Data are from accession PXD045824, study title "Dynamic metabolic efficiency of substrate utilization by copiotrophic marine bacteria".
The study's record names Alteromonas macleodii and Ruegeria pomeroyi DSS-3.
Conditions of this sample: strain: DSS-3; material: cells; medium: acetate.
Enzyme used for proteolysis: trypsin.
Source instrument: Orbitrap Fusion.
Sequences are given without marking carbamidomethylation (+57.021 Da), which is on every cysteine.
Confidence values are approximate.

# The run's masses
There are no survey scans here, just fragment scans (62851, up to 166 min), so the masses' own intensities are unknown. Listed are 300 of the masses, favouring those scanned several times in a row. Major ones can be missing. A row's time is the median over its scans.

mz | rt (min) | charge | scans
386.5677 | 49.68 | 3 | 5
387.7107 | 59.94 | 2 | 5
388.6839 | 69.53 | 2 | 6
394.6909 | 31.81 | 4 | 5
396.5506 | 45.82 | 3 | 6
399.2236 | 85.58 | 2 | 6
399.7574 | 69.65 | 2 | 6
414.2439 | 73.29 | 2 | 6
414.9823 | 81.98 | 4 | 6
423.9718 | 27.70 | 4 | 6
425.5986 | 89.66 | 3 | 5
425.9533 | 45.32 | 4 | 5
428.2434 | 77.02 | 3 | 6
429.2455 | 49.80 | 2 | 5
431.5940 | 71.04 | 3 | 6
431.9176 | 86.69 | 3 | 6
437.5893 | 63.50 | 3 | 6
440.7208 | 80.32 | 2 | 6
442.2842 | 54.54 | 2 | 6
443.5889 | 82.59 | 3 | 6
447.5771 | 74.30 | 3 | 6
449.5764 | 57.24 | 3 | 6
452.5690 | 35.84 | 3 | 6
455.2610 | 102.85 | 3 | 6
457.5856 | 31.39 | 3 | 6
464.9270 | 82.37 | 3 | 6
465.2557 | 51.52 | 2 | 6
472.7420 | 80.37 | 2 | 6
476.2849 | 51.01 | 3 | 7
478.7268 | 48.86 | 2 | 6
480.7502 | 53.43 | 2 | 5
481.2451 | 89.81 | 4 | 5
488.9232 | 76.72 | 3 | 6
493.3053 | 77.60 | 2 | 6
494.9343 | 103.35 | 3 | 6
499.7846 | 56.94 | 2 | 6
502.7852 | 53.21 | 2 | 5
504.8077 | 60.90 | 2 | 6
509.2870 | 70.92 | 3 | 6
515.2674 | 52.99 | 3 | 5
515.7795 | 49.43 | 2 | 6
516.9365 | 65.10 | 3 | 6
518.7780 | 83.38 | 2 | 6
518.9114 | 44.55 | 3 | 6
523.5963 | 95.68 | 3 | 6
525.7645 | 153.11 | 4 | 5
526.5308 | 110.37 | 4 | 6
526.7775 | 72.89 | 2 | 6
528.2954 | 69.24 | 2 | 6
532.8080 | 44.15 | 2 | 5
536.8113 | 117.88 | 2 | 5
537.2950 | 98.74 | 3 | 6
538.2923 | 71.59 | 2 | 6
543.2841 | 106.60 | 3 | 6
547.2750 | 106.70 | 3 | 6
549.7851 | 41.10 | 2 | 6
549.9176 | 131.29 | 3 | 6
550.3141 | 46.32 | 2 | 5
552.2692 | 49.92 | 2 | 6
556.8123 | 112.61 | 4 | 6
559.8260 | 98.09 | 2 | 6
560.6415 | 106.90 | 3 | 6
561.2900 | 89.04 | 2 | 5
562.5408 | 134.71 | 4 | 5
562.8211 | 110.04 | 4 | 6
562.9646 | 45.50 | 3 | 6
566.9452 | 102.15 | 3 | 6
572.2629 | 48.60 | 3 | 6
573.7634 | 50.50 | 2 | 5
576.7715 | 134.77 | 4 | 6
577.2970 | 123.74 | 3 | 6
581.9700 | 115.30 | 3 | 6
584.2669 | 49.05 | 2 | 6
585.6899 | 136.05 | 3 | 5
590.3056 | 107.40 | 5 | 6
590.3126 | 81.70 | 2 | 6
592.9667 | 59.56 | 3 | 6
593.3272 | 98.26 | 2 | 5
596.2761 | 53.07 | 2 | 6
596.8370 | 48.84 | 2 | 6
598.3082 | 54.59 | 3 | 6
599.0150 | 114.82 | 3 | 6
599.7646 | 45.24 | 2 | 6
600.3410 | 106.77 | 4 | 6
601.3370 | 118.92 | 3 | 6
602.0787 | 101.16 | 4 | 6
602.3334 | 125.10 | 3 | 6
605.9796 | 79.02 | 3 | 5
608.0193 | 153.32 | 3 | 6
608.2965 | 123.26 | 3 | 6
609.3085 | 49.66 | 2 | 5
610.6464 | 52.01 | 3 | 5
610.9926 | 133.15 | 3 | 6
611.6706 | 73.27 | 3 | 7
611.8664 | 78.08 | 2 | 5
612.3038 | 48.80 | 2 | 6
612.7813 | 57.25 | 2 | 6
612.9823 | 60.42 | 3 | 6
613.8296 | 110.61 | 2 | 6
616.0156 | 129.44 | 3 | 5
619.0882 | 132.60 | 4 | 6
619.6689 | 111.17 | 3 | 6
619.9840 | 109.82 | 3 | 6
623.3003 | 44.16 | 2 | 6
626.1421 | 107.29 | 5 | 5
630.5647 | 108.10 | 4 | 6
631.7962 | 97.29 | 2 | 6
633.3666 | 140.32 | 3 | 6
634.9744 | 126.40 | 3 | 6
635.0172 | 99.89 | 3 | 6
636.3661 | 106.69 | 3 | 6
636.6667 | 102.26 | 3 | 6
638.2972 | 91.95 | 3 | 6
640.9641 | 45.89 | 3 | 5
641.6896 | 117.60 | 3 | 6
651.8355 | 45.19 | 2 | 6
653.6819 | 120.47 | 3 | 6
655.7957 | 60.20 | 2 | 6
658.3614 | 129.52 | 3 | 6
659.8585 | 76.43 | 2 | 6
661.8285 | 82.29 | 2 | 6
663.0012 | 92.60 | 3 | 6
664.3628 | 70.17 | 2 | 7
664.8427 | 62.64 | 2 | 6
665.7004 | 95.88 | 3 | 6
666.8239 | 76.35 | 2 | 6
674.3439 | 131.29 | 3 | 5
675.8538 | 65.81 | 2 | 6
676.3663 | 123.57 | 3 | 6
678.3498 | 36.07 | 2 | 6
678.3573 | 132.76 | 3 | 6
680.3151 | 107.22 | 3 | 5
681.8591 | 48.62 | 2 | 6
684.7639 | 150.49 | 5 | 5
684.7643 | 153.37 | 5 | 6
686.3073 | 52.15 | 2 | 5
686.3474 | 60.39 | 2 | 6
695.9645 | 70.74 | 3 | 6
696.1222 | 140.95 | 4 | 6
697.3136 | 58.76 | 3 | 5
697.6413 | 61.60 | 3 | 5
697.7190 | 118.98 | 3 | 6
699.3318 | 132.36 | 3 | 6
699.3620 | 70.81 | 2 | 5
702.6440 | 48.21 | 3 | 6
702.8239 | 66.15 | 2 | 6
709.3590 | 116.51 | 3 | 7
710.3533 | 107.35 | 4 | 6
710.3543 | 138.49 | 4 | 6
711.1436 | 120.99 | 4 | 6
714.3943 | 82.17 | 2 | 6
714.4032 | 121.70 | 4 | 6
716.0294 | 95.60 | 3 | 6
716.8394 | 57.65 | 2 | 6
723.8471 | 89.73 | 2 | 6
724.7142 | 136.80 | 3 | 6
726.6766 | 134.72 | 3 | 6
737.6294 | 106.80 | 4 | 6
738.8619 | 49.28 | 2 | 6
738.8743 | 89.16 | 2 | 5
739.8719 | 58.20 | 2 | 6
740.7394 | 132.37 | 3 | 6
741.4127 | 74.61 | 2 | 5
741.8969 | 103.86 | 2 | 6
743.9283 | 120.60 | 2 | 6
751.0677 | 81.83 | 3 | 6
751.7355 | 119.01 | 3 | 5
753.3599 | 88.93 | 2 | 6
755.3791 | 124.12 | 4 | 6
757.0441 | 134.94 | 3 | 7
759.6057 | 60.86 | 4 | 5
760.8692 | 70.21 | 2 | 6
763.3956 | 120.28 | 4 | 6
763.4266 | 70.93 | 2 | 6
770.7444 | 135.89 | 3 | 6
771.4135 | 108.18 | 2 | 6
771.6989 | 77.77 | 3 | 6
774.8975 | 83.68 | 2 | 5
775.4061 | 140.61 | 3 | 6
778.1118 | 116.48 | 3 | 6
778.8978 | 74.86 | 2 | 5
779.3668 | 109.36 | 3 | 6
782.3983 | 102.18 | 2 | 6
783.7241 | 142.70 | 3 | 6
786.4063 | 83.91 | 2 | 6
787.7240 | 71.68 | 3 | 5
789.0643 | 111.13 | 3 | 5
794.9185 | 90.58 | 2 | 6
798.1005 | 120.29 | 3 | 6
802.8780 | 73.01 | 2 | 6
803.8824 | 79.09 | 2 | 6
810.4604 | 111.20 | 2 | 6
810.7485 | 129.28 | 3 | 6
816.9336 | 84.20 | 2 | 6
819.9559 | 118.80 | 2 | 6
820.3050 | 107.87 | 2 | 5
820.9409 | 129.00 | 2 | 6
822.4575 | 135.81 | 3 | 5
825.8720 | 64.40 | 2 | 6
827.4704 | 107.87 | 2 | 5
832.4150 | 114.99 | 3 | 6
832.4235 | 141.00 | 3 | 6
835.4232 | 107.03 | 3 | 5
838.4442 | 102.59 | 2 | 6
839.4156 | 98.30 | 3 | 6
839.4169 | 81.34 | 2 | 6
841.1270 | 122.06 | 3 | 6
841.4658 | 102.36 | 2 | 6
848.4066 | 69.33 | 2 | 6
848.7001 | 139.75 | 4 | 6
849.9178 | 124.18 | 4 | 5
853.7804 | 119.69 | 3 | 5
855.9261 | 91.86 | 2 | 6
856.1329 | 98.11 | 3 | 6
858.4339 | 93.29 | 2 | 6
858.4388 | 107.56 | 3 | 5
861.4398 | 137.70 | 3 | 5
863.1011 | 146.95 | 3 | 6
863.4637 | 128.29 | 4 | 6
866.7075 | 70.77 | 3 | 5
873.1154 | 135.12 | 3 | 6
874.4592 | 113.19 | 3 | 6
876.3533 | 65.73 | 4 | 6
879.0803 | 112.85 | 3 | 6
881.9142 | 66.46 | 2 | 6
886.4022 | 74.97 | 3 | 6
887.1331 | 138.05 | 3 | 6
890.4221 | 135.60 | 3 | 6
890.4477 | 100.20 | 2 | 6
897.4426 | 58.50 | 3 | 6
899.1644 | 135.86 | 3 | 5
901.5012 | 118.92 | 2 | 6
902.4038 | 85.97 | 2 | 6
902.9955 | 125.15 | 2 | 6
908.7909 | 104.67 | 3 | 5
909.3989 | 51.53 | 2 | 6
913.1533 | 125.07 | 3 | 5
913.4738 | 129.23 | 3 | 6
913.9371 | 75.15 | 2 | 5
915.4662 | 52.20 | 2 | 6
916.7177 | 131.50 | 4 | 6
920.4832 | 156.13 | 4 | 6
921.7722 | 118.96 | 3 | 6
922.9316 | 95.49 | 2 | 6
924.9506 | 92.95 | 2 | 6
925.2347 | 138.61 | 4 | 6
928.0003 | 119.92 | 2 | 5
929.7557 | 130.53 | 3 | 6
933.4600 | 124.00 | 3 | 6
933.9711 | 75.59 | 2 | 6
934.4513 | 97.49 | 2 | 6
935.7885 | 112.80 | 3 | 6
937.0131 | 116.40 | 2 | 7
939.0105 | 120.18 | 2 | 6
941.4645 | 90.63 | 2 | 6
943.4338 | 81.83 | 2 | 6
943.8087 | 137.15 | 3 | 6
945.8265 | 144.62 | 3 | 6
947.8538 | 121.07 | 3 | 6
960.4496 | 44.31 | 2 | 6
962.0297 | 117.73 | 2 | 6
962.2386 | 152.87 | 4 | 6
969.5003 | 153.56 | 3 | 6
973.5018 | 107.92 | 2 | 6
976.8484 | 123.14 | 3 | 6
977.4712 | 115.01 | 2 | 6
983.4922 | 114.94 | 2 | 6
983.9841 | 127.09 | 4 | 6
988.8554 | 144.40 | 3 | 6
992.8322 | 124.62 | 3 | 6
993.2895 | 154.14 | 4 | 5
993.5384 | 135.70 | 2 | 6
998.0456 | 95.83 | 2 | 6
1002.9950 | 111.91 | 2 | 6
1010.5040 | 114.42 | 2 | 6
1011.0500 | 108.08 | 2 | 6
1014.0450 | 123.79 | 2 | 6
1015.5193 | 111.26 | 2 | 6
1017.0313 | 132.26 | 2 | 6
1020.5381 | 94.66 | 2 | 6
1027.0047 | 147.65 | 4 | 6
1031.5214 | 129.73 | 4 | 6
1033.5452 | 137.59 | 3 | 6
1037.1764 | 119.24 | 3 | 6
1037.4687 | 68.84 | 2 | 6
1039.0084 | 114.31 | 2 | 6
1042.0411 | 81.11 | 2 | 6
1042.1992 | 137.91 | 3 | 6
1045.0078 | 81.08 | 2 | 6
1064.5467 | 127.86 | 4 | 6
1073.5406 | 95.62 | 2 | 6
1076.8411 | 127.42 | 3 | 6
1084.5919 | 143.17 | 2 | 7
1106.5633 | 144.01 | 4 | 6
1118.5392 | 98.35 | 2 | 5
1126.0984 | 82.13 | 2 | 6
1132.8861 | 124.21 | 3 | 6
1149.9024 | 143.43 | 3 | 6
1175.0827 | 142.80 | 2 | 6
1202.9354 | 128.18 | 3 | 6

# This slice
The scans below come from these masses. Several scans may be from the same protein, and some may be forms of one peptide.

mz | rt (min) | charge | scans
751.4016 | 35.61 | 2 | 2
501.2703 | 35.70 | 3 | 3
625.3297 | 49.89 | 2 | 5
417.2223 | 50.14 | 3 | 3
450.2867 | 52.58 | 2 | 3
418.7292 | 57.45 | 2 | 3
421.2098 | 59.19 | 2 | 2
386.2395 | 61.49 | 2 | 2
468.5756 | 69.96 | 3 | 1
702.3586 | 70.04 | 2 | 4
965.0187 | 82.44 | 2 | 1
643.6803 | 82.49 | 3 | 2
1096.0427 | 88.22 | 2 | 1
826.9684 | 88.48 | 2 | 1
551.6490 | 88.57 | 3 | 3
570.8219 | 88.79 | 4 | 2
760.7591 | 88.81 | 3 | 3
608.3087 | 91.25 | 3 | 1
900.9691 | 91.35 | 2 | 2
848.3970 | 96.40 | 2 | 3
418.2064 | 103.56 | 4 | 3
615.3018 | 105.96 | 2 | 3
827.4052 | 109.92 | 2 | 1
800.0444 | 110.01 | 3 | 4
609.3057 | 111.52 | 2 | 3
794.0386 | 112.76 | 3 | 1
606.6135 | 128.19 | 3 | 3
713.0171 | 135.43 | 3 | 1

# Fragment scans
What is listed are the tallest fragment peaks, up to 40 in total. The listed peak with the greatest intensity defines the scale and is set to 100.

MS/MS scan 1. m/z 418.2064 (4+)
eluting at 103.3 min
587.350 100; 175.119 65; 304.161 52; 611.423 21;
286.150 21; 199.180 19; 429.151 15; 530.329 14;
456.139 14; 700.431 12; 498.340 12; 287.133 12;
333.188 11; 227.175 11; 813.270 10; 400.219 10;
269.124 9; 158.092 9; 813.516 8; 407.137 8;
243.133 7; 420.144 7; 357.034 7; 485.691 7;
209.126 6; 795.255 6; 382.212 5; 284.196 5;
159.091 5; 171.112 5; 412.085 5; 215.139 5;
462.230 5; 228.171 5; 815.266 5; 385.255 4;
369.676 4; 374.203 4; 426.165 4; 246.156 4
Fragment assignments: 175.119 = y1 | 215.139 = b2 | 400.219 = b4 | 158.092 = y1-NH3 | 382.212 = b4-H2O
Rank 1: LTNADLSNAGFPFM(ox)R (55%)
Protein: Aminomethyl transferase family protein (SPO0207, Q5LWZ7), if the peptide is right

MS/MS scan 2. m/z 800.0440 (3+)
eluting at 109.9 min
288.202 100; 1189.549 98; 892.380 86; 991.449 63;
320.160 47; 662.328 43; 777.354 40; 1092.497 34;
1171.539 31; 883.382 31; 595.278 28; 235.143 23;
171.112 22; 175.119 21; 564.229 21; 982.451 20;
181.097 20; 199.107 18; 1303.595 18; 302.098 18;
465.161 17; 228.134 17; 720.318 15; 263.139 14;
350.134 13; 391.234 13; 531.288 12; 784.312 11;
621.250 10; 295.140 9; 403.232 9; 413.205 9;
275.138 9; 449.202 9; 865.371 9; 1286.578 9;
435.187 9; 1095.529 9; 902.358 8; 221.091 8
Fragment assignments: 175.119 = y1 | 288.202 = y2 | 403.232 = y3 | 531.288 = y4 | 662.328 = y5 | 777.354 = y6 | 892.380 = y7 | 991.449 = y8 | 1092.497 = y9 | 1189.549 = y10 | 595.278 = y10^2 | 1303.595 = y11 | 320.160 = b3 | 720.318 = b7 | 883.382 = b8 | 982.451 = b9 | 1095.529 = b10 | 1171.539 = y10-H2O | 865.371 = b8-H2O | 171.112 = internal-PT-CO | 181.097 = internal-PT-H2O | 199.107 = internal-PT | 221.091 = internal-GY | 228.134 = internal-LN | 235.143 = internal-YV-CO | 263.139 = internal-YV | 302.098 = internal-DGE | 350.134 = internal-GEY | 413.205 = internal-PTVD | 435.187 = internal-GYVD | 449.202 = internal-GEYV | 465.161 = internal-DGEY
Rank 1: VGYVDGEYVLNPTVDDMQDLR (99%)
Protein: Polyribonucleotide nucleotidyltransferase (pnp, Q5LN23)

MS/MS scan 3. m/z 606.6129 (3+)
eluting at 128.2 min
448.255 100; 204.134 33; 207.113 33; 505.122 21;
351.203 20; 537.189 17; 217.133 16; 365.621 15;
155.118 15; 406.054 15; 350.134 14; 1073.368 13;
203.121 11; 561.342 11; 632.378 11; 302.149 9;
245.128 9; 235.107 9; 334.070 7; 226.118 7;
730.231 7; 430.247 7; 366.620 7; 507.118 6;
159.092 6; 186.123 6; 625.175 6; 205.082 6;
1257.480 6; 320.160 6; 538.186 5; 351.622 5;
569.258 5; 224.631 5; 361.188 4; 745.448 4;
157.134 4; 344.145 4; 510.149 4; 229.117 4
Fragment assignments: none made
Rank 1: no reliable match

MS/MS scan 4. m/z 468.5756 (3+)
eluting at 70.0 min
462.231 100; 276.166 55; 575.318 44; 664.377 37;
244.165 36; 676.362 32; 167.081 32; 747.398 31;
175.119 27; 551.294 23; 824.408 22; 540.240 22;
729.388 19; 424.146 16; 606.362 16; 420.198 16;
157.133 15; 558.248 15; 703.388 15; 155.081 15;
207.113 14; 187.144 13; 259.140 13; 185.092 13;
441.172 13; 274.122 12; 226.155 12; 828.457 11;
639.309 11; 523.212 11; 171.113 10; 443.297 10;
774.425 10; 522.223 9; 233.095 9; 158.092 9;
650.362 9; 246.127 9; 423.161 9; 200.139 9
Fragment assignments: 175.119 = y1 | 276.166 = y2 | 462.231 = y4 | 575.318 = y5 | 676.362 = y6 | 747.398 = y7 | 558.248 = b6 | 158.092 = y1-NH3 | 259.140 = y2-NH3 | 729.388 = y7-H2O | 828.457 = y8-H2O | 441.172 = b5-H2O | 540.240 = b6-H2O | 639.309 = b7-H2O | 171.113 = internal-VA
Rank 1: QADGSVVATLGETR (99%)
Protein: Polyribonucleotide nucleotidyltransferase (pnp, Q5LN23)

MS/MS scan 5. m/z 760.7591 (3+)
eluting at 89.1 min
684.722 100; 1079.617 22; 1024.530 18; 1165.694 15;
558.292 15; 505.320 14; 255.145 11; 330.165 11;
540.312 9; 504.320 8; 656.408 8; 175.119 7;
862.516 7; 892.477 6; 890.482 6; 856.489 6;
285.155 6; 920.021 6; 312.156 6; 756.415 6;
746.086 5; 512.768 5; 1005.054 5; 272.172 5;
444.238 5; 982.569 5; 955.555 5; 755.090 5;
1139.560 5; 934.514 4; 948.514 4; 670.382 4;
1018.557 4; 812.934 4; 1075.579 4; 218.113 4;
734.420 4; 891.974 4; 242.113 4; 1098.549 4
Fragment assignments: 175.119 = y1 | 272.172 = y2 | 656.408 = y6 | 856.489 = y8 | 955.555 = y9 | 1165.694 = y11 | 862.516 = y16^2 | 920.021 = y17^2 | 684.722 = y19^3 | 558.292 = b10^2 | 812.934 = b15^2 | 891.974 = b17^2 | 948.514 = b18^2 | 1005.054 = b19^2 | 255.145 = y2-NH3 | 1075.579 = y20-NH3^2 | 1098.549 = b10-NH3 | 755.090 = p-NH3^3 | 892.477 = b17^2 isotope
Rank 1: IDGRDTTTVRPIVAETGLLPR (99%)
Protein: Polyribonucleotide nucleotidyltransferase (pnp, Q5LN23)

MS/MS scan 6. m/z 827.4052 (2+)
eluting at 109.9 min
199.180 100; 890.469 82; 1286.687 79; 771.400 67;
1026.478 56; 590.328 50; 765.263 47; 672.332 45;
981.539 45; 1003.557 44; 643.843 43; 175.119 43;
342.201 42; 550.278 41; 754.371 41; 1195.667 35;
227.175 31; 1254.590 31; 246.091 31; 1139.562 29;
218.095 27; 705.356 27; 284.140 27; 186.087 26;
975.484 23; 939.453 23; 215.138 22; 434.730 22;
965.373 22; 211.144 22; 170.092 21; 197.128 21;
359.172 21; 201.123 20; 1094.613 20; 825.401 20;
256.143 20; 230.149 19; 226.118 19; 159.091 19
Fragment assignments: 175.119 = y1 | 550.278 = y4 | 754.371 = y6 | 825.401 = y7 | 939.453 = y8 | 1026.478 = y9 | 1139.562 = y10 | 1254.590 = y11 | 215.138 = b2 | 197.128 = b2-H2O
Rank 1: LTNADLSNAGFPFMR (99%)
Protein: Aminomethyl transferase family protein (SPO0207, Q5LWZ7)
Likely also present: RIDGTEVPLLTPWIGKDGTVASR, charge 3, m/z 827.79; its peaks: 590.328 = y6 | 672.332 = b6 | 705.356 = y7 | 771.400 = b7 | 890.469 = y9 | 981.539 = b9 | 1003.557 = y10 | 1094.613 = b10 | 1195.667 = b11 | 1286.687 = y12

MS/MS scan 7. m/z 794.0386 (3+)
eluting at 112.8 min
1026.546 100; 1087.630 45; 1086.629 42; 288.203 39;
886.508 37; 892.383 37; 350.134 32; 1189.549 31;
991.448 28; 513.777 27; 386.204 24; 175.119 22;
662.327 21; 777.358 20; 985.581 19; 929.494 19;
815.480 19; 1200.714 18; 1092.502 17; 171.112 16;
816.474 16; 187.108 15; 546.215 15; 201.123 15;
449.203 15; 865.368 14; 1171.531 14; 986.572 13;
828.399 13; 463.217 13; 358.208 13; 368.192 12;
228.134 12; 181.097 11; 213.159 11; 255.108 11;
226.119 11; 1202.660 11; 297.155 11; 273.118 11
Fragment assignments: 175.119 = y1 | 288.203 = y2 | 662.327 = y5 | 777.358 = y6 | 892.383 = y7 | 991.448 = y8 | 1092.502 = y9 | 1189.549 = y10 | 865.368 = b8 | 386.204 = y3-NH3 | 1171.531 = y10-H2O | 350.134 = internal-GEY | 449.203 = internal-GEYV
Rank 1: VGYVD(-h2o)GEYVLNPTVDDMQDLR (30%)
Protein: Polyribonucleotide nucleotidyltransferase (pnp, Q5LN23), if the peptide is right

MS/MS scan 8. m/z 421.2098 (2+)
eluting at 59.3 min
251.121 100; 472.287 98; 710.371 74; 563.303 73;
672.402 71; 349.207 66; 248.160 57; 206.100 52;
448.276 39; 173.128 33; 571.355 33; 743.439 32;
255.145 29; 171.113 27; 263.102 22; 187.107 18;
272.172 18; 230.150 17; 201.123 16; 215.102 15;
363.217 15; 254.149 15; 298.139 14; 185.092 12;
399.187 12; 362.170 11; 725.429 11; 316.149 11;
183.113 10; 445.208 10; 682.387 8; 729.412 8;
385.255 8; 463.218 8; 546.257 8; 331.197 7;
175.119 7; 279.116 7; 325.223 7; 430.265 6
Fragment assignments: 248.160 = y2 | 349.207 = y3 | 448.276 = y4 | 563.303 = y5 | 710.371 = y6 | 279.116 = b2 | 230.150 = y2-H2O | 331.197 = y3-H2O | 430.265 = y4-H2O | 251.121 = a2 | 173.128 = internal-VT-CO | 183.113 = internal-VT-H2O | 187.107 = internal-DV-CO | 201.123 = internal-VT | 215.102 = internal-DV | 263.102 = internal-FD | 298.139 = internal-DVT-H2O | 316.149 = internal-DVT | 362.170 = internal-FDV | 463.218 = internal-FDVT
Rank 1: MFDVTTK (99%)
Protein: Polyribonucleotide nucleotidyltransferase (pnp, Q5LN23)
Likely also present: VATVSLPR, charge 2, m/z 421.76; its peaks: 171.113 = b2 | 175.119 = y1 | 272.172 = y2 | 385.255 = y3 | 472.287 = y4 | 571.355 = y5 | 672.402 = y6 | 743.439 = y7

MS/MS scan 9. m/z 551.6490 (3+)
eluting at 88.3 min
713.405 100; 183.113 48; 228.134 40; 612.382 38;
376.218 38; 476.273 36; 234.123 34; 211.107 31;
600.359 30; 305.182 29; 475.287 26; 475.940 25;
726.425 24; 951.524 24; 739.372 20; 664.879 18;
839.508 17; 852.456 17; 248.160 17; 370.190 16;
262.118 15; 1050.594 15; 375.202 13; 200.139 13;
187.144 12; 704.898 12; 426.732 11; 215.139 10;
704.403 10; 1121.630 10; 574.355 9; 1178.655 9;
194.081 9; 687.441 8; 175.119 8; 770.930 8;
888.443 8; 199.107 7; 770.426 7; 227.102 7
Fragment assignments: 248.160 = y2 | 305.182 = y3 | 376.218 = y4 | 475.287 = y5 | 574.355 = y6 | 687.441 = y7 | 600.359 = y11^2 | 664.879 = y12^2 | 713.405 = y13^2 | 475.940 = y13^3 | 770.426 = y14^2 | 228.134 = b2 | 1178.655 = b10 | 704.403 = y13-H2O^2 | 704.898 = y13-NH3^2 | 211.107 = b2-NH3 | 200.139 = a2 | 199.107 = internal-PE-CO | 227.102 = internal-PE | 739.372 = internal-PEQRLD | 476.273 = y13^3 isotope | 770.930 = y14^2 isotope
Rank 1: LNPEQRLDLVVAGTK (99%)
Protein: Polyribonucleotide nucleotidyltransferase (pnp, Q5LN23)

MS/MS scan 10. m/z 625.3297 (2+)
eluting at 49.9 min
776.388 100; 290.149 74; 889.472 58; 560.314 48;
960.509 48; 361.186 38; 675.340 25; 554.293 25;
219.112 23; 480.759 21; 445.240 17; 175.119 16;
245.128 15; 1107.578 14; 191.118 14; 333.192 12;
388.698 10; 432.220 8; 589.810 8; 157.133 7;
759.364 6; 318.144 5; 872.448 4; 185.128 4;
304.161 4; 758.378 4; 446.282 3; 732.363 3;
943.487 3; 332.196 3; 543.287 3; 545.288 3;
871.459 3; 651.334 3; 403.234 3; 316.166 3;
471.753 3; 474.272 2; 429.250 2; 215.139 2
Fragment assignments: 175.119 = y1 | 304.161 = y2 | 432.220 = y3 | 560.314 = y4 | 675.340 = y5 | 776.388 = y6 | 388.698 = y6^2 | 889.472 = y7 | 445.240 = y7^2 | 960.509 = y8 | 480.759 = y8^2 | 1107.578 = y9 | 554.293 = y9^2 | 589.810 = y10^2 | 290.149 = b3 | 361.186 = b4 | 474.272 = b5 | 543.287 = y4-NH3 | 758.378 = y6-H2O | 759.364 = y6-NH3 | 871.459 = y7-H2O | 872.448 = y7-NH3 | 943.487 = y8-NH3 | 471.753 = y8-H2O^2 | 545.288 = y9-H2O^2 | 333.192 = a4 | 157.133 = internal-AI-CO | 185.128 = internal-AI | 191.118 = internal-AF-CO | 215.139 = internal-IT | 219.112 = internal-AF | 332.196 = internal-FAI | 403.234 = internal-AFAI
Rank 1: AAFAITDKQER (99%)
Protein: Polyribonucleotide nucleotidyltransferase (pnp, Q5LN23)

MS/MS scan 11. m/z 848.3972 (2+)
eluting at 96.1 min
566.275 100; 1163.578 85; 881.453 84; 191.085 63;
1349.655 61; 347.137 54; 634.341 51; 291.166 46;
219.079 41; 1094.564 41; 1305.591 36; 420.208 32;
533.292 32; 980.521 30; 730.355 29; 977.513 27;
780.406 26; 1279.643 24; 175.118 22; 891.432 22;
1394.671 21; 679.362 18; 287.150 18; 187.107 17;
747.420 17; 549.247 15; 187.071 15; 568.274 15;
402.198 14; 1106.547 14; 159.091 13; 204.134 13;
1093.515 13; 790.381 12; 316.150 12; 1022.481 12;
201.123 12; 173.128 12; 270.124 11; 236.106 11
Fragment assignments: 204.134 = y2 | 291.166 = y3 | 420.208 = y4 | 533.292 = y5 | 634.341 = y6 | 747.420 = y7 | 977.513 = y9 | 1106.547 = y10 | 1163.578 = y11 | 1349.655 = y12 | 219.079 = b2 | 347.137 = b3 | 187.107 = y2-NH3 | 402.198 = y4-H2O | 730.355 = y13-H2O^2 | 191.085 = a2 | 187.071 = internal-GE | 159.091 = imm. W
Rank 1: SMQWGEETLTLESGK (99%)
Protein: Polyribonucleotide nucleotidyltransferase (pnp, Q5LN23)
Likely also present: VSIDGQNVTTLPMYR, charge 2, m/z 847.43; its peaks: 175.118 = y1 | 566.275 = y4 | 679.362 = y5 | 780.406 = y6 | 881.453 = y7 | 980.521 = y8 | 1094.564 = y9 | 1279.643 = y11 | 1394.671 = y12

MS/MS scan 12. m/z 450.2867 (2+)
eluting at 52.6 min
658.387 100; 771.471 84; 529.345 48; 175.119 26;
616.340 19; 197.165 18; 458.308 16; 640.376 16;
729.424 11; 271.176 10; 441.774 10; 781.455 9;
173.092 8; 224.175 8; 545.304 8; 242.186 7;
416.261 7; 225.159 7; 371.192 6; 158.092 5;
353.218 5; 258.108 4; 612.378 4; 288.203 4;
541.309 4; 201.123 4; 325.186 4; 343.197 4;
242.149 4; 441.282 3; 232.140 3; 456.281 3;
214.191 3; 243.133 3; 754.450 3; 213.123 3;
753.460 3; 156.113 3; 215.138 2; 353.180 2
Fragment assignments: 175.119 = y1 | 288.203 = y2 | 458.308 = y4 | 529.345 = y5 | 658.387 = y6 | 771.471 = y7 | 242.186 = b2 | 158.092 = y1-NH3 | 271.176 = y2-NH3 | 640.376 = y6-H2O | 753.460 = y7-H2O | 754.450 = y7-NH3 | 224.175 = b2-H2O | 225.159 = b2-NH3 | 353.218 = b3-H2O | 213.123 = b4-NH3^2 | 214.191 = a2 | 441.282 = p-H2O^2 | 441.774 = p-NH3^2 | 215.138 = internal-LE-CO | 242.149 = internal-AGI | 243.133 = internal-LE | 258.108 = internal-EAG | 371.192 = internal-LEAG
Rank 1: KLEAGILR (99%)
Protein: Polyribonucleotide nucleotidyltransferase (pnp, Q5LN23)

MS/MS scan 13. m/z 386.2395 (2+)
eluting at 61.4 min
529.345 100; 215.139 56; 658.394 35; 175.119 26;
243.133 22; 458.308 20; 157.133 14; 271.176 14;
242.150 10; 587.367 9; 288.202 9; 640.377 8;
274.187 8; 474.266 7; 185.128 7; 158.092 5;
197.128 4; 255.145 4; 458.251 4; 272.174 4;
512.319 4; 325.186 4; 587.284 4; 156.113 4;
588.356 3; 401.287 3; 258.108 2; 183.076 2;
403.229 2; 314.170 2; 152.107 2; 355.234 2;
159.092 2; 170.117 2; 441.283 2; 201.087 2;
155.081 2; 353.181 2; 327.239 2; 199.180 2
Against scan 12, the neutral mass is about 128.09 Da lighter. The peaks in common include scan 12's y1, y2, y4 and y5.
Fragment assignments: 175.119 = y1 | 288.202 = y2 | 401.287 = y3 | 458.308 = y4 | 529.345 = y5 | 243.133 = b2 | 314.170 = b3 | 158.092 = y1-NH3 | 271.176 = y2-NH3 | 441.283 = y4-NH3 | 512.319 = y5-NH3 | 640.377 = y6-H2O | 353.181 = b4-H2O | 215.139 = a2 | 183.076 = internal-EA-H2O | 201.087 = internal-EA | 242.150 = internal-AGI | 258.108 = internal-EAG | 355.234 = internal-AGIL
Rank 1: LEAGILR (99%)
Protein: Polyribonucleotide nucleotidyltransferase (pnp, Q5LN23)

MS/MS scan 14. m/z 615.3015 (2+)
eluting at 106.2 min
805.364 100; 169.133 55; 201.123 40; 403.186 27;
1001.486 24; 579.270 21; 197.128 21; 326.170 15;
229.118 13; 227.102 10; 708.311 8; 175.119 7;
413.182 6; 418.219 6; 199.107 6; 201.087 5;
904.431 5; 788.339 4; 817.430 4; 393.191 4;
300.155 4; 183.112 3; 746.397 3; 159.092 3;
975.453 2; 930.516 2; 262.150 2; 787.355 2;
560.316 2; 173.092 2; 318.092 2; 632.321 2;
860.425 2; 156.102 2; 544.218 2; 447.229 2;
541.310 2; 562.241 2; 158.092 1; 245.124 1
Fragment assignments: 175.119 = y1 | 262.150 = y2 | 393.191 = y3 | 579.270 = y4 | 708.311 = y5 | 805.364 = y6 | 403.186 = y6^2 | 904.431 = y7 | 1001.486 = y8 | 229.118 = b2 | 326.170 = b3 | 158.092 = y1-NH3 | 245.124 = y2-NH3 | 562.241 = y4-NH3 | 787.355 = y6-H2O | 788.339 = y6-NH3 | 201.123 = a2 | 169.133 = internal-PV-CO | 197.128 = internal-PV | 199.107 = internal-PE-CO | 227.102 = internal-PE | 413.182 = internal-PEW | 544.218 = internal-PEWM | 159.092 = imm. W
Rank 1: DLPVPEWMSR (99%)
Protein: Pyridoxal-phosphate dependent enzyme (SPO1921, Q5LS49)

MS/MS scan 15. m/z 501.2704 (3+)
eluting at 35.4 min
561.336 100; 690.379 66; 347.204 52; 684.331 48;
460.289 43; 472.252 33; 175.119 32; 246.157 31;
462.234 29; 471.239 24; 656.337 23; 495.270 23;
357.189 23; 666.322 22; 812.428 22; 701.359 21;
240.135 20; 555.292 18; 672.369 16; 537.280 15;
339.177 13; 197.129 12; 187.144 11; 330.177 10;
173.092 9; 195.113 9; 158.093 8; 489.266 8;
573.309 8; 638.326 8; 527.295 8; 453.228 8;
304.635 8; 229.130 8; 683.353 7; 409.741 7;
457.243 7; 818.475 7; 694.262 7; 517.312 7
Fragment assignments: 175.119 = y1 | 246.157 = y2 | 347.204 = y3 | 460.289 = y4 | 561.336 = y5 | 690.379 = y6 | 818.475 = y7 | 409.741 = y7^2 | 573.309 = y10^2 | 357.189 = b3 | 555.292 = b5 | 684.331 = b6 | 812.428 = b7 | 471.239 = b8^2 | 158.093 = y1-NH3 | 229.130 = y2-NH3 | 330.177 = y3-NH3 | 672.369 = y6-H2O | 339.177 = b3-H2O | 537.280 = b5-H2O | 666.322 = b6-H2O | 462.234 = b8-H2O^2 | 173.092 = a2 | 527.295 = a5 | 656.337 = a6 | 495.270 = p-H2O^3
Rank 1: EARPTEKETLTAR (99%)
Protein: Polyribonucleotide nucleotidyltransferase (pnp, Q5LN23)

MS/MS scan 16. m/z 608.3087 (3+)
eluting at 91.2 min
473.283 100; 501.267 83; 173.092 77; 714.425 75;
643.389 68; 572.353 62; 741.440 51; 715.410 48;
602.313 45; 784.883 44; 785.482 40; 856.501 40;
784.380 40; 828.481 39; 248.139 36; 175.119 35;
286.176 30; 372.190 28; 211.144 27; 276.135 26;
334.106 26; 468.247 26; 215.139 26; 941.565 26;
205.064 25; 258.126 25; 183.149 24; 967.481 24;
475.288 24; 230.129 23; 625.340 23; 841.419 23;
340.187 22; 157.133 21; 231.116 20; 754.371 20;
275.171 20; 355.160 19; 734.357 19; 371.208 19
Fragment assignments: 475.288 = y5 | 784.380 = y15^2 | 286.176 = y6-NH3^2 | 468.247 = b5-H2O | 602.313 = p-H2O^3 | 784.883 = y15^2 isotope
Rank 1: AALTEEQLADGNLGSALK with a sodium ion in place of a proton (+21.982 Da); the site is not settled (40%)
Protein: Polyribonucleotide nucleotidyltransferase (pnp, Q5LN23), if the peptide is right

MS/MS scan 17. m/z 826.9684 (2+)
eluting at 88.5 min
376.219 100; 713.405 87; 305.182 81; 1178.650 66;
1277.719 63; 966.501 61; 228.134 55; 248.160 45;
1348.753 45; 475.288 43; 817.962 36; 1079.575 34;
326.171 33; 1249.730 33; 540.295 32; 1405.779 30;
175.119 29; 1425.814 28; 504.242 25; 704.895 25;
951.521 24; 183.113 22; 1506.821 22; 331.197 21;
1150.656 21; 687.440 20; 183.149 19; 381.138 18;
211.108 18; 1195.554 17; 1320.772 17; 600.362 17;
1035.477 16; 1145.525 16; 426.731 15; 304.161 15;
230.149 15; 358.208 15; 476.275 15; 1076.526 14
The same neutral mass as scan 9, in a different charge state and at about the same time. The peaks in common include that scan's b10, y2, y3, y4, y5, y7, y11^2 and y13^2.
Fragment assignments: 248.160 = y2 | 305.182 = y3 | 376.219 = y4 | 475.288 = y5 | 687.440 = y7 | 600.362 = y11^2 | 1425.814 = y13 | 713.405 = y13^2 | 228.134 = b2 | 966.501 = b8 | 1079.575 = b9 | 540.295 = b9^2 | 1178.650 = b10 | 1277.719 = b11 | 1348.753 = b12 | 1405.779 = b13 | 1506.821 = b14 | 230.149 = y2-H2O | 358.208 = y4-H2O | 704.895 = y13-NH3^2 | 211.108 = b2-NH3 | 1150.656 = a10 | 1249.730 = a11 | 817.962 = p-H2O^2
Rank 1: LNPEQRLDLVVAGTK (99%)
Protein: Polyribonucleotide nucleotidyltransferase (pnp, Q5LN23)

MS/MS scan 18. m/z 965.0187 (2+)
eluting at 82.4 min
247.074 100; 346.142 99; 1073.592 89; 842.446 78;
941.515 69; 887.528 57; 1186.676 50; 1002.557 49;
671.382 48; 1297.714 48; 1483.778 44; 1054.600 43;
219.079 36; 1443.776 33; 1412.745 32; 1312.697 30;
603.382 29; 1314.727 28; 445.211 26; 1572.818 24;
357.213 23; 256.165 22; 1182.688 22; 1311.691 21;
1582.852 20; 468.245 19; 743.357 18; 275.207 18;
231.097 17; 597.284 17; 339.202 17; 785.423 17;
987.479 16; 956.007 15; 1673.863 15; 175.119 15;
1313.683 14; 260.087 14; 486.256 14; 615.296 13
Fragment assignments: 275.207 = y2 | 603.382 = y6 | 887.528 = y9 | 1002.557 = y10 | 1073.592 = y11 | 1186.676 = y12 | 1314.727 = y13 | 1443.776 = y14 | 1572.818 = y15 | 1673.863 = y16 | 256.165 = b3 | 357.213 = b4 | 486.256 = b5 | 615.296 = b6 | 743.357 = b7 | 1297.714 = y13-NH3 | 339.202 = b4-H2O | 468.245 = b5-H2O | 597.284 = b6-H2O | 956.007 = p-H2O^2 | 231.097 = internal-TE
Rank 1: AALTEEQLADGNLGSALKK (99%)
Protein: Polyribonucleotide nucleotidyltransferase (pnp, Q5LN23)
Likely also present: DMVVADDKLVGNPQALSR, charge 2, m/z 964.49; its peaks: 175.119 = y1 | 247.074 = b2 | 346.142 = b3 | 445.211 = b4 | 671.382 = y6 | 785.423 = y7 | 842.446 = y8 | 941.515 = y9 | 987.479 = b9 | 1054.600 = y10 | 1182.688 = y11 | 1412.745 = y13 | 1483.778 = y14 | 1582.852 = y15

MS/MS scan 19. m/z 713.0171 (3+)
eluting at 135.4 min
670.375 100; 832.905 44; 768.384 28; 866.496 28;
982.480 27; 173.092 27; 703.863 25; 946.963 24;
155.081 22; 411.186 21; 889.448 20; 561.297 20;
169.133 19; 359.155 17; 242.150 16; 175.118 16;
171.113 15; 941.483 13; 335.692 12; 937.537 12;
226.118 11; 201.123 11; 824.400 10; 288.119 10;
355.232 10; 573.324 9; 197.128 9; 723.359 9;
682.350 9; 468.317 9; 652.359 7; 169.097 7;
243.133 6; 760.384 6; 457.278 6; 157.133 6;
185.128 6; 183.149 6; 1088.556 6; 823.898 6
Fragment assignments: none made
Rank 1: no confident match
Some peaks fit a peptide that may have been co-isolated: VAALLSGDVDFIAPVPPTDLK, charge 3, m/z 713.40; its peaks: 171.113 = b2 | 242.150 = b3 | 355.232 = b4 | 468.317 = b5 | 573.324 = y5 | 670.375 = y6 | 866.496 = y8 | 937.537 = y9 | 1088.556 = b11

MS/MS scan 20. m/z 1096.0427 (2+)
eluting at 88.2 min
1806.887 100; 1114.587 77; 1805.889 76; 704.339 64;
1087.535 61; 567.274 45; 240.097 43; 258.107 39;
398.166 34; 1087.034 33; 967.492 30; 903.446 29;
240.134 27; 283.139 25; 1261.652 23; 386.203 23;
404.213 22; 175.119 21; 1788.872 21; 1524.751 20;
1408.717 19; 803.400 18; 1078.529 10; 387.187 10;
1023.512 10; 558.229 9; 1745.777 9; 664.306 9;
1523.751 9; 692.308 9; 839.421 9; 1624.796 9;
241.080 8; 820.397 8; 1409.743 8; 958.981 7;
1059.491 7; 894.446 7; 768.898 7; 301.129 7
Fragment assignments: 404.213 = y3 | 567.274 = y4 | 704.339 = y5 | 803.400 = y6 | 1114.587 = y9 | 1261.652 = y10 | 1408.717 = y11 | 1523.751 = y12 | 1805.889 = y15 | 903.446 = y15^2 | 967.492 = y16^2 | 258.107 = b2 | 386.203 = b3 | 1624.796 = b14 | 894.446 = b15^2 | 387.187 = y3-NH3 | 1788.872 = y15-NH3 | 958.981 = y16-NH3^2 | 240.097 = b2-H2O | 241.080 = b2-NH3 | 1059.491 = b9-H2O | 1087.034 = p-H2O^2 | 1087.535 = p-NH3^2 | 283.139 = internal-PGQ | 301.129 = internal-HY | 398.166 = internal-PGQD | 558.229 = internal-HYQE | 1806.887 = y15 isotope
Rank 1: EQKPGQDFFPLTVHYQEK (99%)
Protein: Polyribonucleotide nucleotidyltransferase (pnp, Q5LN23)

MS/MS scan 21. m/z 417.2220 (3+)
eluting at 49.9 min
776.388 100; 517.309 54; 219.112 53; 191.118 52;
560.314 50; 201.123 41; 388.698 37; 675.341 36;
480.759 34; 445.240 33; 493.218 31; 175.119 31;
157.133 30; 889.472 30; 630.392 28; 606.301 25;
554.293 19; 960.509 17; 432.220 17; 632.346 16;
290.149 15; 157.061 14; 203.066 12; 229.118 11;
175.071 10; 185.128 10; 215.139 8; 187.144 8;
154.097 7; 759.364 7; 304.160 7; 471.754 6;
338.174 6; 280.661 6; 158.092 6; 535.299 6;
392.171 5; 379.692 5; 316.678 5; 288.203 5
Same neutral mass as scan 10, in a different charge state and at about the same time. The peaks in common include scan 10's y5, y6, y6^2, y7, y7^2, y8, y8^2 and y9^2.
Fragment assignments: 175.119 = y1 | 304.160 = y2 | 432.220 = y3 | 560.314 = y4 | 280.661 = y4^2 | 675.341 = y5 | 338.174 = y5^2 | 776.388 = y6 | 388.698 = y6^2 | 889.472 = y7 | 445.240 = y7^2 | 960.509 = y8 | 480.759 = y8^2 | 554.293 = y9^2 | 290.149 = b3 | 158.092 = y1-NH3 | 759.364 = y6-NH3 | 379.692 = y6-H2O^2 | 471.754 = y8-H2O^2 | 157.133 = internal-AI-CO | 185.128 = internal-AI | 187.144 = internal-IT-CO | 191.118 = internal-AF-CO | 215.139 = internal-IT | 219.112 = internal-AF
Rank 1: AAFAITDKQER (99%)
Protein: Polyribonucleotide nucleotidyltransferase (pnp, Q5LN23)

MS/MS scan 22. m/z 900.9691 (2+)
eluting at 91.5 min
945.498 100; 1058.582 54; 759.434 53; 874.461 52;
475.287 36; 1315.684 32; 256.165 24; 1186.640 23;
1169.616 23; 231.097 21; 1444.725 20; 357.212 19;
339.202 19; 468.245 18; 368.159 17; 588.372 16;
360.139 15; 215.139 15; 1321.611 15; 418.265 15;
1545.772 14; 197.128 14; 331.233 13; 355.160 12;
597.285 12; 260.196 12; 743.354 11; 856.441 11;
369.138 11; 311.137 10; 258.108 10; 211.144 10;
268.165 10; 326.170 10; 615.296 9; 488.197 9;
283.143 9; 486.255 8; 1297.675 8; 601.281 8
Relative to scan 18, the neutral mass is about 128.10 Da lighter. Shared peaks include scan 18's b3, b4, b5, b6 and b7. Shifted by that mass: scan 18's y6 to 475.287 (y5 here), y9 to 759.434 (y8 here), y10 to 874.461 (y9 here), y11 to 945.498 (y10 here), y12 to 1058.582 (y11 here).
Fragment assignments: 260.196 = y2 | 331.233 = y3 | 418.265 = y4 | 475.287 = y5 | 588.372 = y6 | 759.434 = y8 | 874.461 = y9 | 945.498 = y10 | 1058.582 = y11 | 1186.640 = y12 | 1315.684 = y13 | 1444.725 = y14 | 1545.772 = y15 | 256.165 = b3 | 357.212 = b4 | 486.255 = b5 | 615.296 = b6 | 743.354 = b7 | 856.441 = b8 | 1169.616 = y12-NH3 | 1297.675 = y13-H2O | 339.202 = b4-H2O | 468.245 = b5-H2O | 597.285 = b6-H2O | 197.128 = internal-LT-H2O | 215.139 = internal-LT | 231.097 = internal-TE | 258.108 = internal-EQ | 360.139 = internal-TEE | 488.197 = internal-TEEQ
Rank 1: AALTEEQLADGNLGSALK (99%)
Protein: Polyribonucleotide nucleotidyltransferase (pnp, Q5LN23)

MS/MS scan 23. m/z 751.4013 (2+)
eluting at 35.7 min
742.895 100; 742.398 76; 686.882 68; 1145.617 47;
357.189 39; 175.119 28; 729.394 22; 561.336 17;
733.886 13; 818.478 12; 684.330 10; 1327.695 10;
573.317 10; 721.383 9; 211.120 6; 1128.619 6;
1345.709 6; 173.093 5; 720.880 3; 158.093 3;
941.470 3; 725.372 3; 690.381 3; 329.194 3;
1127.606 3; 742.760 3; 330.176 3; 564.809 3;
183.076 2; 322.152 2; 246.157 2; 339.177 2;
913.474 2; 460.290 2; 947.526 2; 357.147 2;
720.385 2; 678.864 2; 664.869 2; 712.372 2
The same neutral mass as scan 15, in a different charge state and at about the same time. Recurring here: scan 15's b6, y1, y2, y4, y5, y6, y7 and y10^2.
Fragment assignments: 175.119 = y1 | 246.157 = y2 | 460.290 = y4 | 561.336 = y5 | 690.381 = y6 | 818.478 = y7 | 947.526 = y8 | 1145.617 = y10 | 573.317 = y10^2 | 686.882 = y12^2 | 357.189 = b3 | 684.330 = b6 | 941.470 = b8 | 1327.695 = b12 | 158.093 = y1-NH3 | 330.176 = y3-NH3 | 1127.606 = y10-H2O | 183.076 = b2-H2O | 339.177 = b3-H2O | 173.093 = a2 | 329.194 = a3 | 913.474 = a8 | 742.398 = p-H2O^2 | 742.895 = p-NH3^2
Rank 1: EARPTEKETLTAR (99%)
Protein: Polyribonucleotide nucleotidyltransferase (pnp, Q5LN23)

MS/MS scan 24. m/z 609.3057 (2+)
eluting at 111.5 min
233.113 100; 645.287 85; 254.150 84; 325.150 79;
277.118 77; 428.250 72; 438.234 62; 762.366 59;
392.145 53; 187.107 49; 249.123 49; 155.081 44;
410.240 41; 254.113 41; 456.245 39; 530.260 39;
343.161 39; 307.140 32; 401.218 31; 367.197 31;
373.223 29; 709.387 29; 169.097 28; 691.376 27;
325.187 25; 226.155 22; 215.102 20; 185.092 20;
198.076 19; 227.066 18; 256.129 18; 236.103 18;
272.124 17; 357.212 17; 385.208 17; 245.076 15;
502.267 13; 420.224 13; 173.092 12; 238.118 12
Fragment assignments: 233.113 = y2 | 762.366 = y7 | 169.097 = b2 | 256.129 = b3 | 343.161 = b4 | 456.245 = b5 | 709.387 = b8 | 215.102 = y2-H2O | 238.118 = b3-H2O | 325.150 = b4-H2O | 438.234 = b5-H2O | 691.376 = b8-H2O | 428.250 = a5 | 254.113 = internal-PSS-H2O | 254.150 = internal-PGV | 272.124 = internal-PSS | 385.208 = internal-PSSI | 392.145 = internal-FED | 401.218 = internal-PGVF | 530.260 = internal-PGVFE | 645.287 = internal-PGVFED
Rank 1: APSSIPGVFEDV (99%)
Protein: Pyridoxal-phosphate dependent enzyme (SPO1921, Q5LS49)

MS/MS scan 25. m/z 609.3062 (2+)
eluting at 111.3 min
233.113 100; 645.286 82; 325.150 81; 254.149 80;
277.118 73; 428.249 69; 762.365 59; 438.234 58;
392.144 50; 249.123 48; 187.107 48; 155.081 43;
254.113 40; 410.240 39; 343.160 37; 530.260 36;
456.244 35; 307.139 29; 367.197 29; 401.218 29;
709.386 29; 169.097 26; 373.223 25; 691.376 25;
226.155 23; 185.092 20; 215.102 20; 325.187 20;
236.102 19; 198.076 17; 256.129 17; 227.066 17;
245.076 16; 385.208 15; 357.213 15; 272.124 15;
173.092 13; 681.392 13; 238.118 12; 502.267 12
Same precursor as scan 24 and at about the same time. Shared peaks include scan 24's b2, b3, b4, b5, b8, y2 and y7.
Fragment assignments: 233.113 = y2 | 762.365 = y7 | 169.097 = b2 | 256.129 = b3 | 343.160 = b4 | 456.244 = b5 | 709.386 = b8 | 215.102 = y2-H2O | 238.118 = b3-H2O | 325.150 = b4-H2O | 438.234 = b5-H2O | 691.376 = b8-H2O | 428.249 = a5 | 681.392 = a8 | 254.113 = internal-PSS-H2O | 254.149 = internal-PGV | 272.124 = internal-PSS | 385.208 = internal-PSSI | 392.144 = internal-FED | 401.218 = internal-PGVF | 530.260 = internal-PGVFE | 645.286 = internal-PGVFED
Rank 1: APSSIPGVFEDV (99%)
Protein: Pyridoxal-phosphate dependent enzyme (SPO1921, Q5LS49)

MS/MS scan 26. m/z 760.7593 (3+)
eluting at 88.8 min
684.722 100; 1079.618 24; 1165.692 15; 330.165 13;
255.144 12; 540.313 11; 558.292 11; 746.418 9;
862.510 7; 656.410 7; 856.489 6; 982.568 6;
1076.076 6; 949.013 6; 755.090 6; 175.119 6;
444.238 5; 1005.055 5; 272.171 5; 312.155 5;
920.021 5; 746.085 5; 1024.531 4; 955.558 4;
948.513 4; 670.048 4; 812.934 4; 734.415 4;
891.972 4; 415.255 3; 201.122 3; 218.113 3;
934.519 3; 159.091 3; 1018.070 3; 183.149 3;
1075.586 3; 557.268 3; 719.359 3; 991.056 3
The same precursor as scan 5 and at about the same time. The peaks in common include that scan's y2, y6, y8, y9, y11, y16^2, y17^2 and y19^3.
Fragment assignments: 175.119 = y1 | 272.171 = y2 | 656.410 = y6 | 856.489 = y8 | 955.558 = y9 | 1165.692 = y11 | 862.510 = y16^2 | 920.021 = y17^2 | 684.722 = y19^3 | 557.268 = b5 | 558.292 = b10^2 | 812.934 = b15^2 | 891.972 = b17^2 | 948.513 = b18^2 | 1005.055 = b19^2 | 255.144 = y2-NH3 | 1018.070 = y19-NH3^2 | 1075.586 = y20-NH3^2 | 201.122 = a2 | 755.090 = p-NH3^3 | 949.013 = b18^2 isotope
Rank 1: IDGRDTTTVRPIVAETGLLPR (99%)
Protein: Polyribonucleotide nucleotidyltransferase (pnp, Q5LN23)

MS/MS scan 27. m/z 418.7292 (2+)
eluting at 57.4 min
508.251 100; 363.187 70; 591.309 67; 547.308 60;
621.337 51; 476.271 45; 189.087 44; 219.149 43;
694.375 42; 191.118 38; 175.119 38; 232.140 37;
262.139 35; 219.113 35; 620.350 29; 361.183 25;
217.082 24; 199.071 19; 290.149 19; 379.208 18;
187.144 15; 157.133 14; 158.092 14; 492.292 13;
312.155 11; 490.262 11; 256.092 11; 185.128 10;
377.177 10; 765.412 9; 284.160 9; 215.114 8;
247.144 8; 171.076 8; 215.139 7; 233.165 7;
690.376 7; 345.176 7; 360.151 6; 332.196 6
Relative to scan 21, the neutral mass is about 413.20 Da lighter. Shared peaks include that scan's b3. Moved by the same mass: scan 21's y5 to 262.139 (y2 here), y6 to 363.187 (y3 here), y7 to 476.271 (y4 here), y8 to 547.308 (y5 here).
Fragment assignments: 262.139 = y2 | 363.187 = y3 | 476.271 = y4 | 547.308 = y5 | 694.375 = y6 | 765.412 = y7 | 290.149 = b3 | 361.183 = b4 | 345.176 = y3-H2O | 332.196 = internal-FAI
Rank 1: AAFAITDK (99%)
Protein: Polyribonucleotide nucleotidyltransferase (pnp, Q5LN23)

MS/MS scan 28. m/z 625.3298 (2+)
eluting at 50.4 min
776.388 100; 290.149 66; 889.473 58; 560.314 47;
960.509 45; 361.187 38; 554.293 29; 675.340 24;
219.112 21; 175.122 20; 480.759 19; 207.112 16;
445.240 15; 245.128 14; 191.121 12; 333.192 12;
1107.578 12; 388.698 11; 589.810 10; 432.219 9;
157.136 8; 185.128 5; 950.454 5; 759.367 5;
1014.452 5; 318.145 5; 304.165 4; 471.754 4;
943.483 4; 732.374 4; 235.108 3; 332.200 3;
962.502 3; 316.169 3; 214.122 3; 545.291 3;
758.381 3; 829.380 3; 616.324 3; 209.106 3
The same precursor as scan 10. Shared peaks include that scan's y6^2, y7, y7^2, y8, y8^2, y9, y9^2 and y10^2.
Fragment assignments: 175.122 = y1 | 432.219 = y3 | 560.314 = y4 | 675.340 = y5 | 776.388 = y6 | 388.698 = y6^2 | 889.473 = y7 | 445.240 = y7^2 | 960.509 = y8 | 480.759 = y8^2 | 1107.578 = y9 | 554.293 = y9^2 | 589.810 = y10^2 | 290.149 = b3 | 361.187 = b4 | 758.381 = y6-H2O | 759.367 = y6-NH3 | 943.483 = y8-NH3 | 471.754 = y8-H2O^2 | 545.291 = y9-H2O^2 | 333.192 = a4 | 616.324 = p-H2O^2 | 185.128 = internal-AI | 219.112 = internal-AF
Rank 1: AAFAITDKQER (99%)
Protein: Polyribonucleotide nucleotidyltransferase (pnp, Q5LN23)

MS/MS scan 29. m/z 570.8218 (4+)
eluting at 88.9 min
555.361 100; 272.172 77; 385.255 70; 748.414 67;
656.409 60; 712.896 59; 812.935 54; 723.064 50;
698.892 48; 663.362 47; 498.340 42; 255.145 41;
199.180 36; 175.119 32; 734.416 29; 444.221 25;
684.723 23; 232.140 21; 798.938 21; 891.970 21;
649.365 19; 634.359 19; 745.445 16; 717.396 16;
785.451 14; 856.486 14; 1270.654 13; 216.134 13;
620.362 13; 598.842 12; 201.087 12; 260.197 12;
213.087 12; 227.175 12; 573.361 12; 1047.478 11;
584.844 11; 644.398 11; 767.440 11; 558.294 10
Same neutral mass as scan 26, at another charge and at about the same time. Recurring here: scan 26's b10^2, b15^2, b17^2, y1, y2, y6, y8 and y19^3.
Fragment assignments: 175.119 = y1 | 272.172 = y2 | 385.255 = y3 | 498.340 = y4 | 555.361 = y5 | 656.409 = y6 | 785.451 = y7 | 856.486 = y8 | 684.723 = y19^3 | 723.064 = y20^3 | 558.294 = b10^2 | 663.362 = b12^2 | 712.896 = b13^2 | 748.414 = b14^2 | 812.935 = b15^2 | 891.970 = b17^2 | 255.145 = y2-NH3 | 767.440 = y7-H2O | 199.180 = internal-LL-CO | 201.087 = internal-AE | 227.175 = internal-LL
Rank 1: IDGRDTTTVRPIVAETGLLPR (99%)
Protein: Polyribonucleotide nucleotidyltransferase (pnp, Q5LN23)

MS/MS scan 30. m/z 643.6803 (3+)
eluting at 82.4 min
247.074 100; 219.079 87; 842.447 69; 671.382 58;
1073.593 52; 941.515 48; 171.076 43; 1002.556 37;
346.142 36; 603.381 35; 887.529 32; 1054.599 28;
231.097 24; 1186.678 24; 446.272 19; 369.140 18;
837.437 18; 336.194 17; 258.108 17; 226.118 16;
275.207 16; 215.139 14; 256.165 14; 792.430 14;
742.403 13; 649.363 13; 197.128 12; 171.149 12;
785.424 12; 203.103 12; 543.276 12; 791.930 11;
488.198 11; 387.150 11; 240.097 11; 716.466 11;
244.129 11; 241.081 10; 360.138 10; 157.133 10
Same neutral mass as scan 18, in a different charge state and at about the same time. The peaks in common include that scan's b3, y2, y6, y9, y10, y11 and y12.
Fragment assignments: 275.207 = y2 | 603.381 = y6 | 716.466 = y7 | 887.529 = y9 | 1002.556 = y10 | 1073.593 = y11 | 1186.678 = y12 | 837.437 = y16^2 | 256.165 = b3 | 649.363 = y13-NH3^2 | 360.138 = internal-TEE | 369.140 = internal-EEQ-H2O | 387.150 = internal-EEQ | 488.198 = internal-TEEQ
Rank 1: AALTEEQLADGNLGSALKK (90%)
Protein: Polyribonucleotide nucleotidyltransferase (pnp, Q5LN23)
Likely also present: DMVVADDKLVGNPQALSR, charge 3, m/z 643.33; its peaks: 247.074 = b2 | 346.142 = b3 | 446.272 = y4 | 671.382 = y6 | 785.424 = y7 | 842.447 = y8 | 941.515 = y9 | 1054.599 = y10

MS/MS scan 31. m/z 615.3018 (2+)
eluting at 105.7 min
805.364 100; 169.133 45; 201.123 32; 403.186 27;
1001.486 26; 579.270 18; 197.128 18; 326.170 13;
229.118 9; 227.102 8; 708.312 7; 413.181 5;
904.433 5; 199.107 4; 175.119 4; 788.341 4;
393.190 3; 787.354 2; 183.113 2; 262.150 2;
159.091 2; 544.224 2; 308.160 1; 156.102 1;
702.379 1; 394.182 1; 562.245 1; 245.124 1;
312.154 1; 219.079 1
Same precursor as scan 14. The peaks in common include that scan's y2, y3, y4, y5, y6, y6^2, y7 and y8.
Fragment assignments: 175.119 = y1 | 262.150 = y2 | 393.190 = y3 | 579.270 = y4 | 708.312 = y5 | 805.364 = y6 | 403.186 = y6^2 | 904.433 = y7 | 1001.486 = y8 | 229.118 = b2 | 326.170 = b3 | 245.124 = y2-NH3 | 562.245 = y4-NH3 | 787.354 = y6-H2O | 788.341 = y6-NH3 | 394.182 = y6-H2O^2 | 308.160 = b3-H2O | 201.123 = a2 | 169.133 = internal-PV-CO | 197.128 = internal-PV | 199.107 = internal-PE-CO | 219.079 = internal-MS | 227.102 = internal-PE | 413.181 = internal-PEW | 544.224 = internal-PEWM | 159.091 = imm. W
Rank 1: DLPVPEWMSR (99%)
Protein: Pyridoxal-phosphate dependent enzyme (SPO1921, Q5LS49)

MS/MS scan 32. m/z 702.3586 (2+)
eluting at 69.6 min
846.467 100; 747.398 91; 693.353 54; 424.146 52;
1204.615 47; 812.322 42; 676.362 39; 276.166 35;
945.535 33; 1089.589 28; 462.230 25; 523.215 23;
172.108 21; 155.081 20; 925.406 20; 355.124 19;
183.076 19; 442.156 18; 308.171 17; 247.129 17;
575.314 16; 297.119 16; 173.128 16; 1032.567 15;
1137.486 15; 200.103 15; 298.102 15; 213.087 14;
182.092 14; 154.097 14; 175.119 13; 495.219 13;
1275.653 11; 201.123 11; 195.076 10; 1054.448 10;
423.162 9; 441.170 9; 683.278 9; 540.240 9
The same neutral mass as scan 4, in a different charge state and at about the same time. Recurring here: that scan's y1, y2, y4, y5, y6 and y7.
Fragment assignments: 175.119 = y1 | 276.166 = y2 | 462.230 = y4 | 575.314 = y5 | 676.362 = y6 | 747.398 = y7 | 846.467 = y8 | 945.535 = y9 | 1032.567 = y10 | 1089.589 = y11 | 1204.615 = y12 | 1275.653 = y13 | 200.103 = b2 | 182.092 = b2-H2O | 183.076 = b2-NH3 | 297.119 = b3-H2O | 298.102 = b3-NH3 | 355.124 = b4-NH3 | 441.170 = b5-H2O | 442.156 = b5-NH3 | 540.240 = b6-H2O | 172.108 = a2 | 693.353 = p-H2O^2
Rank 1: QADGSVVATLGETR (99%)
Protein: Polyribonucleotide nucleotidyltransferase (pnp, Q5LN23)
Likely also present: VAHMDEEIETVE, charge 2, m/z 701.31; its peaks: 247.129 = y2 | 308.171 = b3 | 683.278 = b6 | 812.322 = b7 | 925.406 = b8 | 1054.448 = b9

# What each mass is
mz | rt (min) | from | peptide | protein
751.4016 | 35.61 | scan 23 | EARPTEKETLTAR | pnp
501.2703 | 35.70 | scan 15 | EARPTEKETLTAR | pnp
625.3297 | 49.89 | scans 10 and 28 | AAFAITDKQER | pnp
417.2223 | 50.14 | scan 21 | AAFAITDKQER | pnp
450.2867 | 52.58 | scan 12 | KLEAGILR | pnp
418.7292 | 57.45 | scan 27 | AAFAITDK | pnp
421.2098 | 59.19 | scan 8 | MFDVTTK | pnp
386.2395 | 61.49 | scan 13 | LEAGILR | pnp
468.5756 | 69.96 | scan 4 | QADGSVVATLGETR | pnp
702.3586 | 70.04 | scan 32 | QADGSVVATLGETR | pnp
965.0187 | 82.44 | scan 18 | AALTEEQLADGNLGSALKK | pnp
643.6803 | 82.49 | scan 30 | AALTEEQLADGNLGSALKK | pnp
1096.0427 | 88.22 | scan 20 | EQKPGQDFFPLTVHYQEK | pnp
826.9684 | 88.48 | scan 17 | LNPEQRLDLVVAGTK | pnp
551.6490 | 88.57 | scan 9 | LNPEQRLDLVVAGTK | pnp
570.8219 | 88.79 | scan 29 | IDGRDTTTVRPIVAETGLLPR | pnp
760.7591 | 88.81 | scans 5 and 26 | IDGRDTTTVRPIVAETGLLPR | pnp
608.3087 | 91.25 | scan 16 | AALTEEQLADGNLGSALK and a sodium ion in place of a proton (+21.982 Da), position not fixed by the fragments (only a guess) | pnp, if the peptide is right
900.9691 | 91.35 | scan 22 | AALTEEQLADGNLGSALK | pnp
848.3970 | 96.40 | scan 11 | SMQWGEETLTLESGK | pnp
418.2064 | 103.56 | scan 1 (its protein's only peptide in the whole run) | LTNADLSNAGFPFM(ox)R (uncertain) | Aminomethyl transferase family protein (Q5LWZ7), if the peptide is right (rests on one peptide)
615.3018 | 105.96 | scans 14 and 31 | DLPVPEWMSR | Pyridoxal-phosphate dependent enzyme (Q5LS49)
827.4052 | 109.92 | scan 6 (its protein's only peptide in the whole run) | LTNADLSNAGFPFMR | Aminomethyl transferase family protein (Q5LWZ7) (rests on one peptide)
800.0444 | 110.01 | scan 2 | VGYVDGEYVLNPTVDDMQDLR | pnp
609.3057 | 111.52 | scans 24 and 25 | APSSIPGVFEDV | Pyridoxal-phosphate dependent enzyme (Q5LS49)
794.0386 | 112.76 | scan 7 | VGYVD(-h2o)GEYVLNPTVDDMQDLR (only a guess) | pnp, if the peptide is right
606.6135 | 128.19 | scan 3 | unknown | -
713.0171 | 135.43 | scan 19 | unknown | -

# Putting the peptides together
- Scans 2, 4, 5, 8, 9, 10, 11, 12, 13, 15, 17, 18, 20, 21, 22, 23, 26, 27, 28, 29, 30 and 32: 14 peptides of Polyribonucleotide nucleotidyltransferase (pnp, Q5LN23). These scans cover residues 1-22, 26-39, 49-66, 81-93, 154-189, 261-271, 284-309 and 319-339 of its 714 residues. Scans 7 and 16 may belong here too.
- Scans 14, 24, 25 and 31: 2 peptides of Pyridoxal-phosphate dependent enzyme (SPO1921, Q5LS49). These scans cover residues 323-344 of its 344 residues.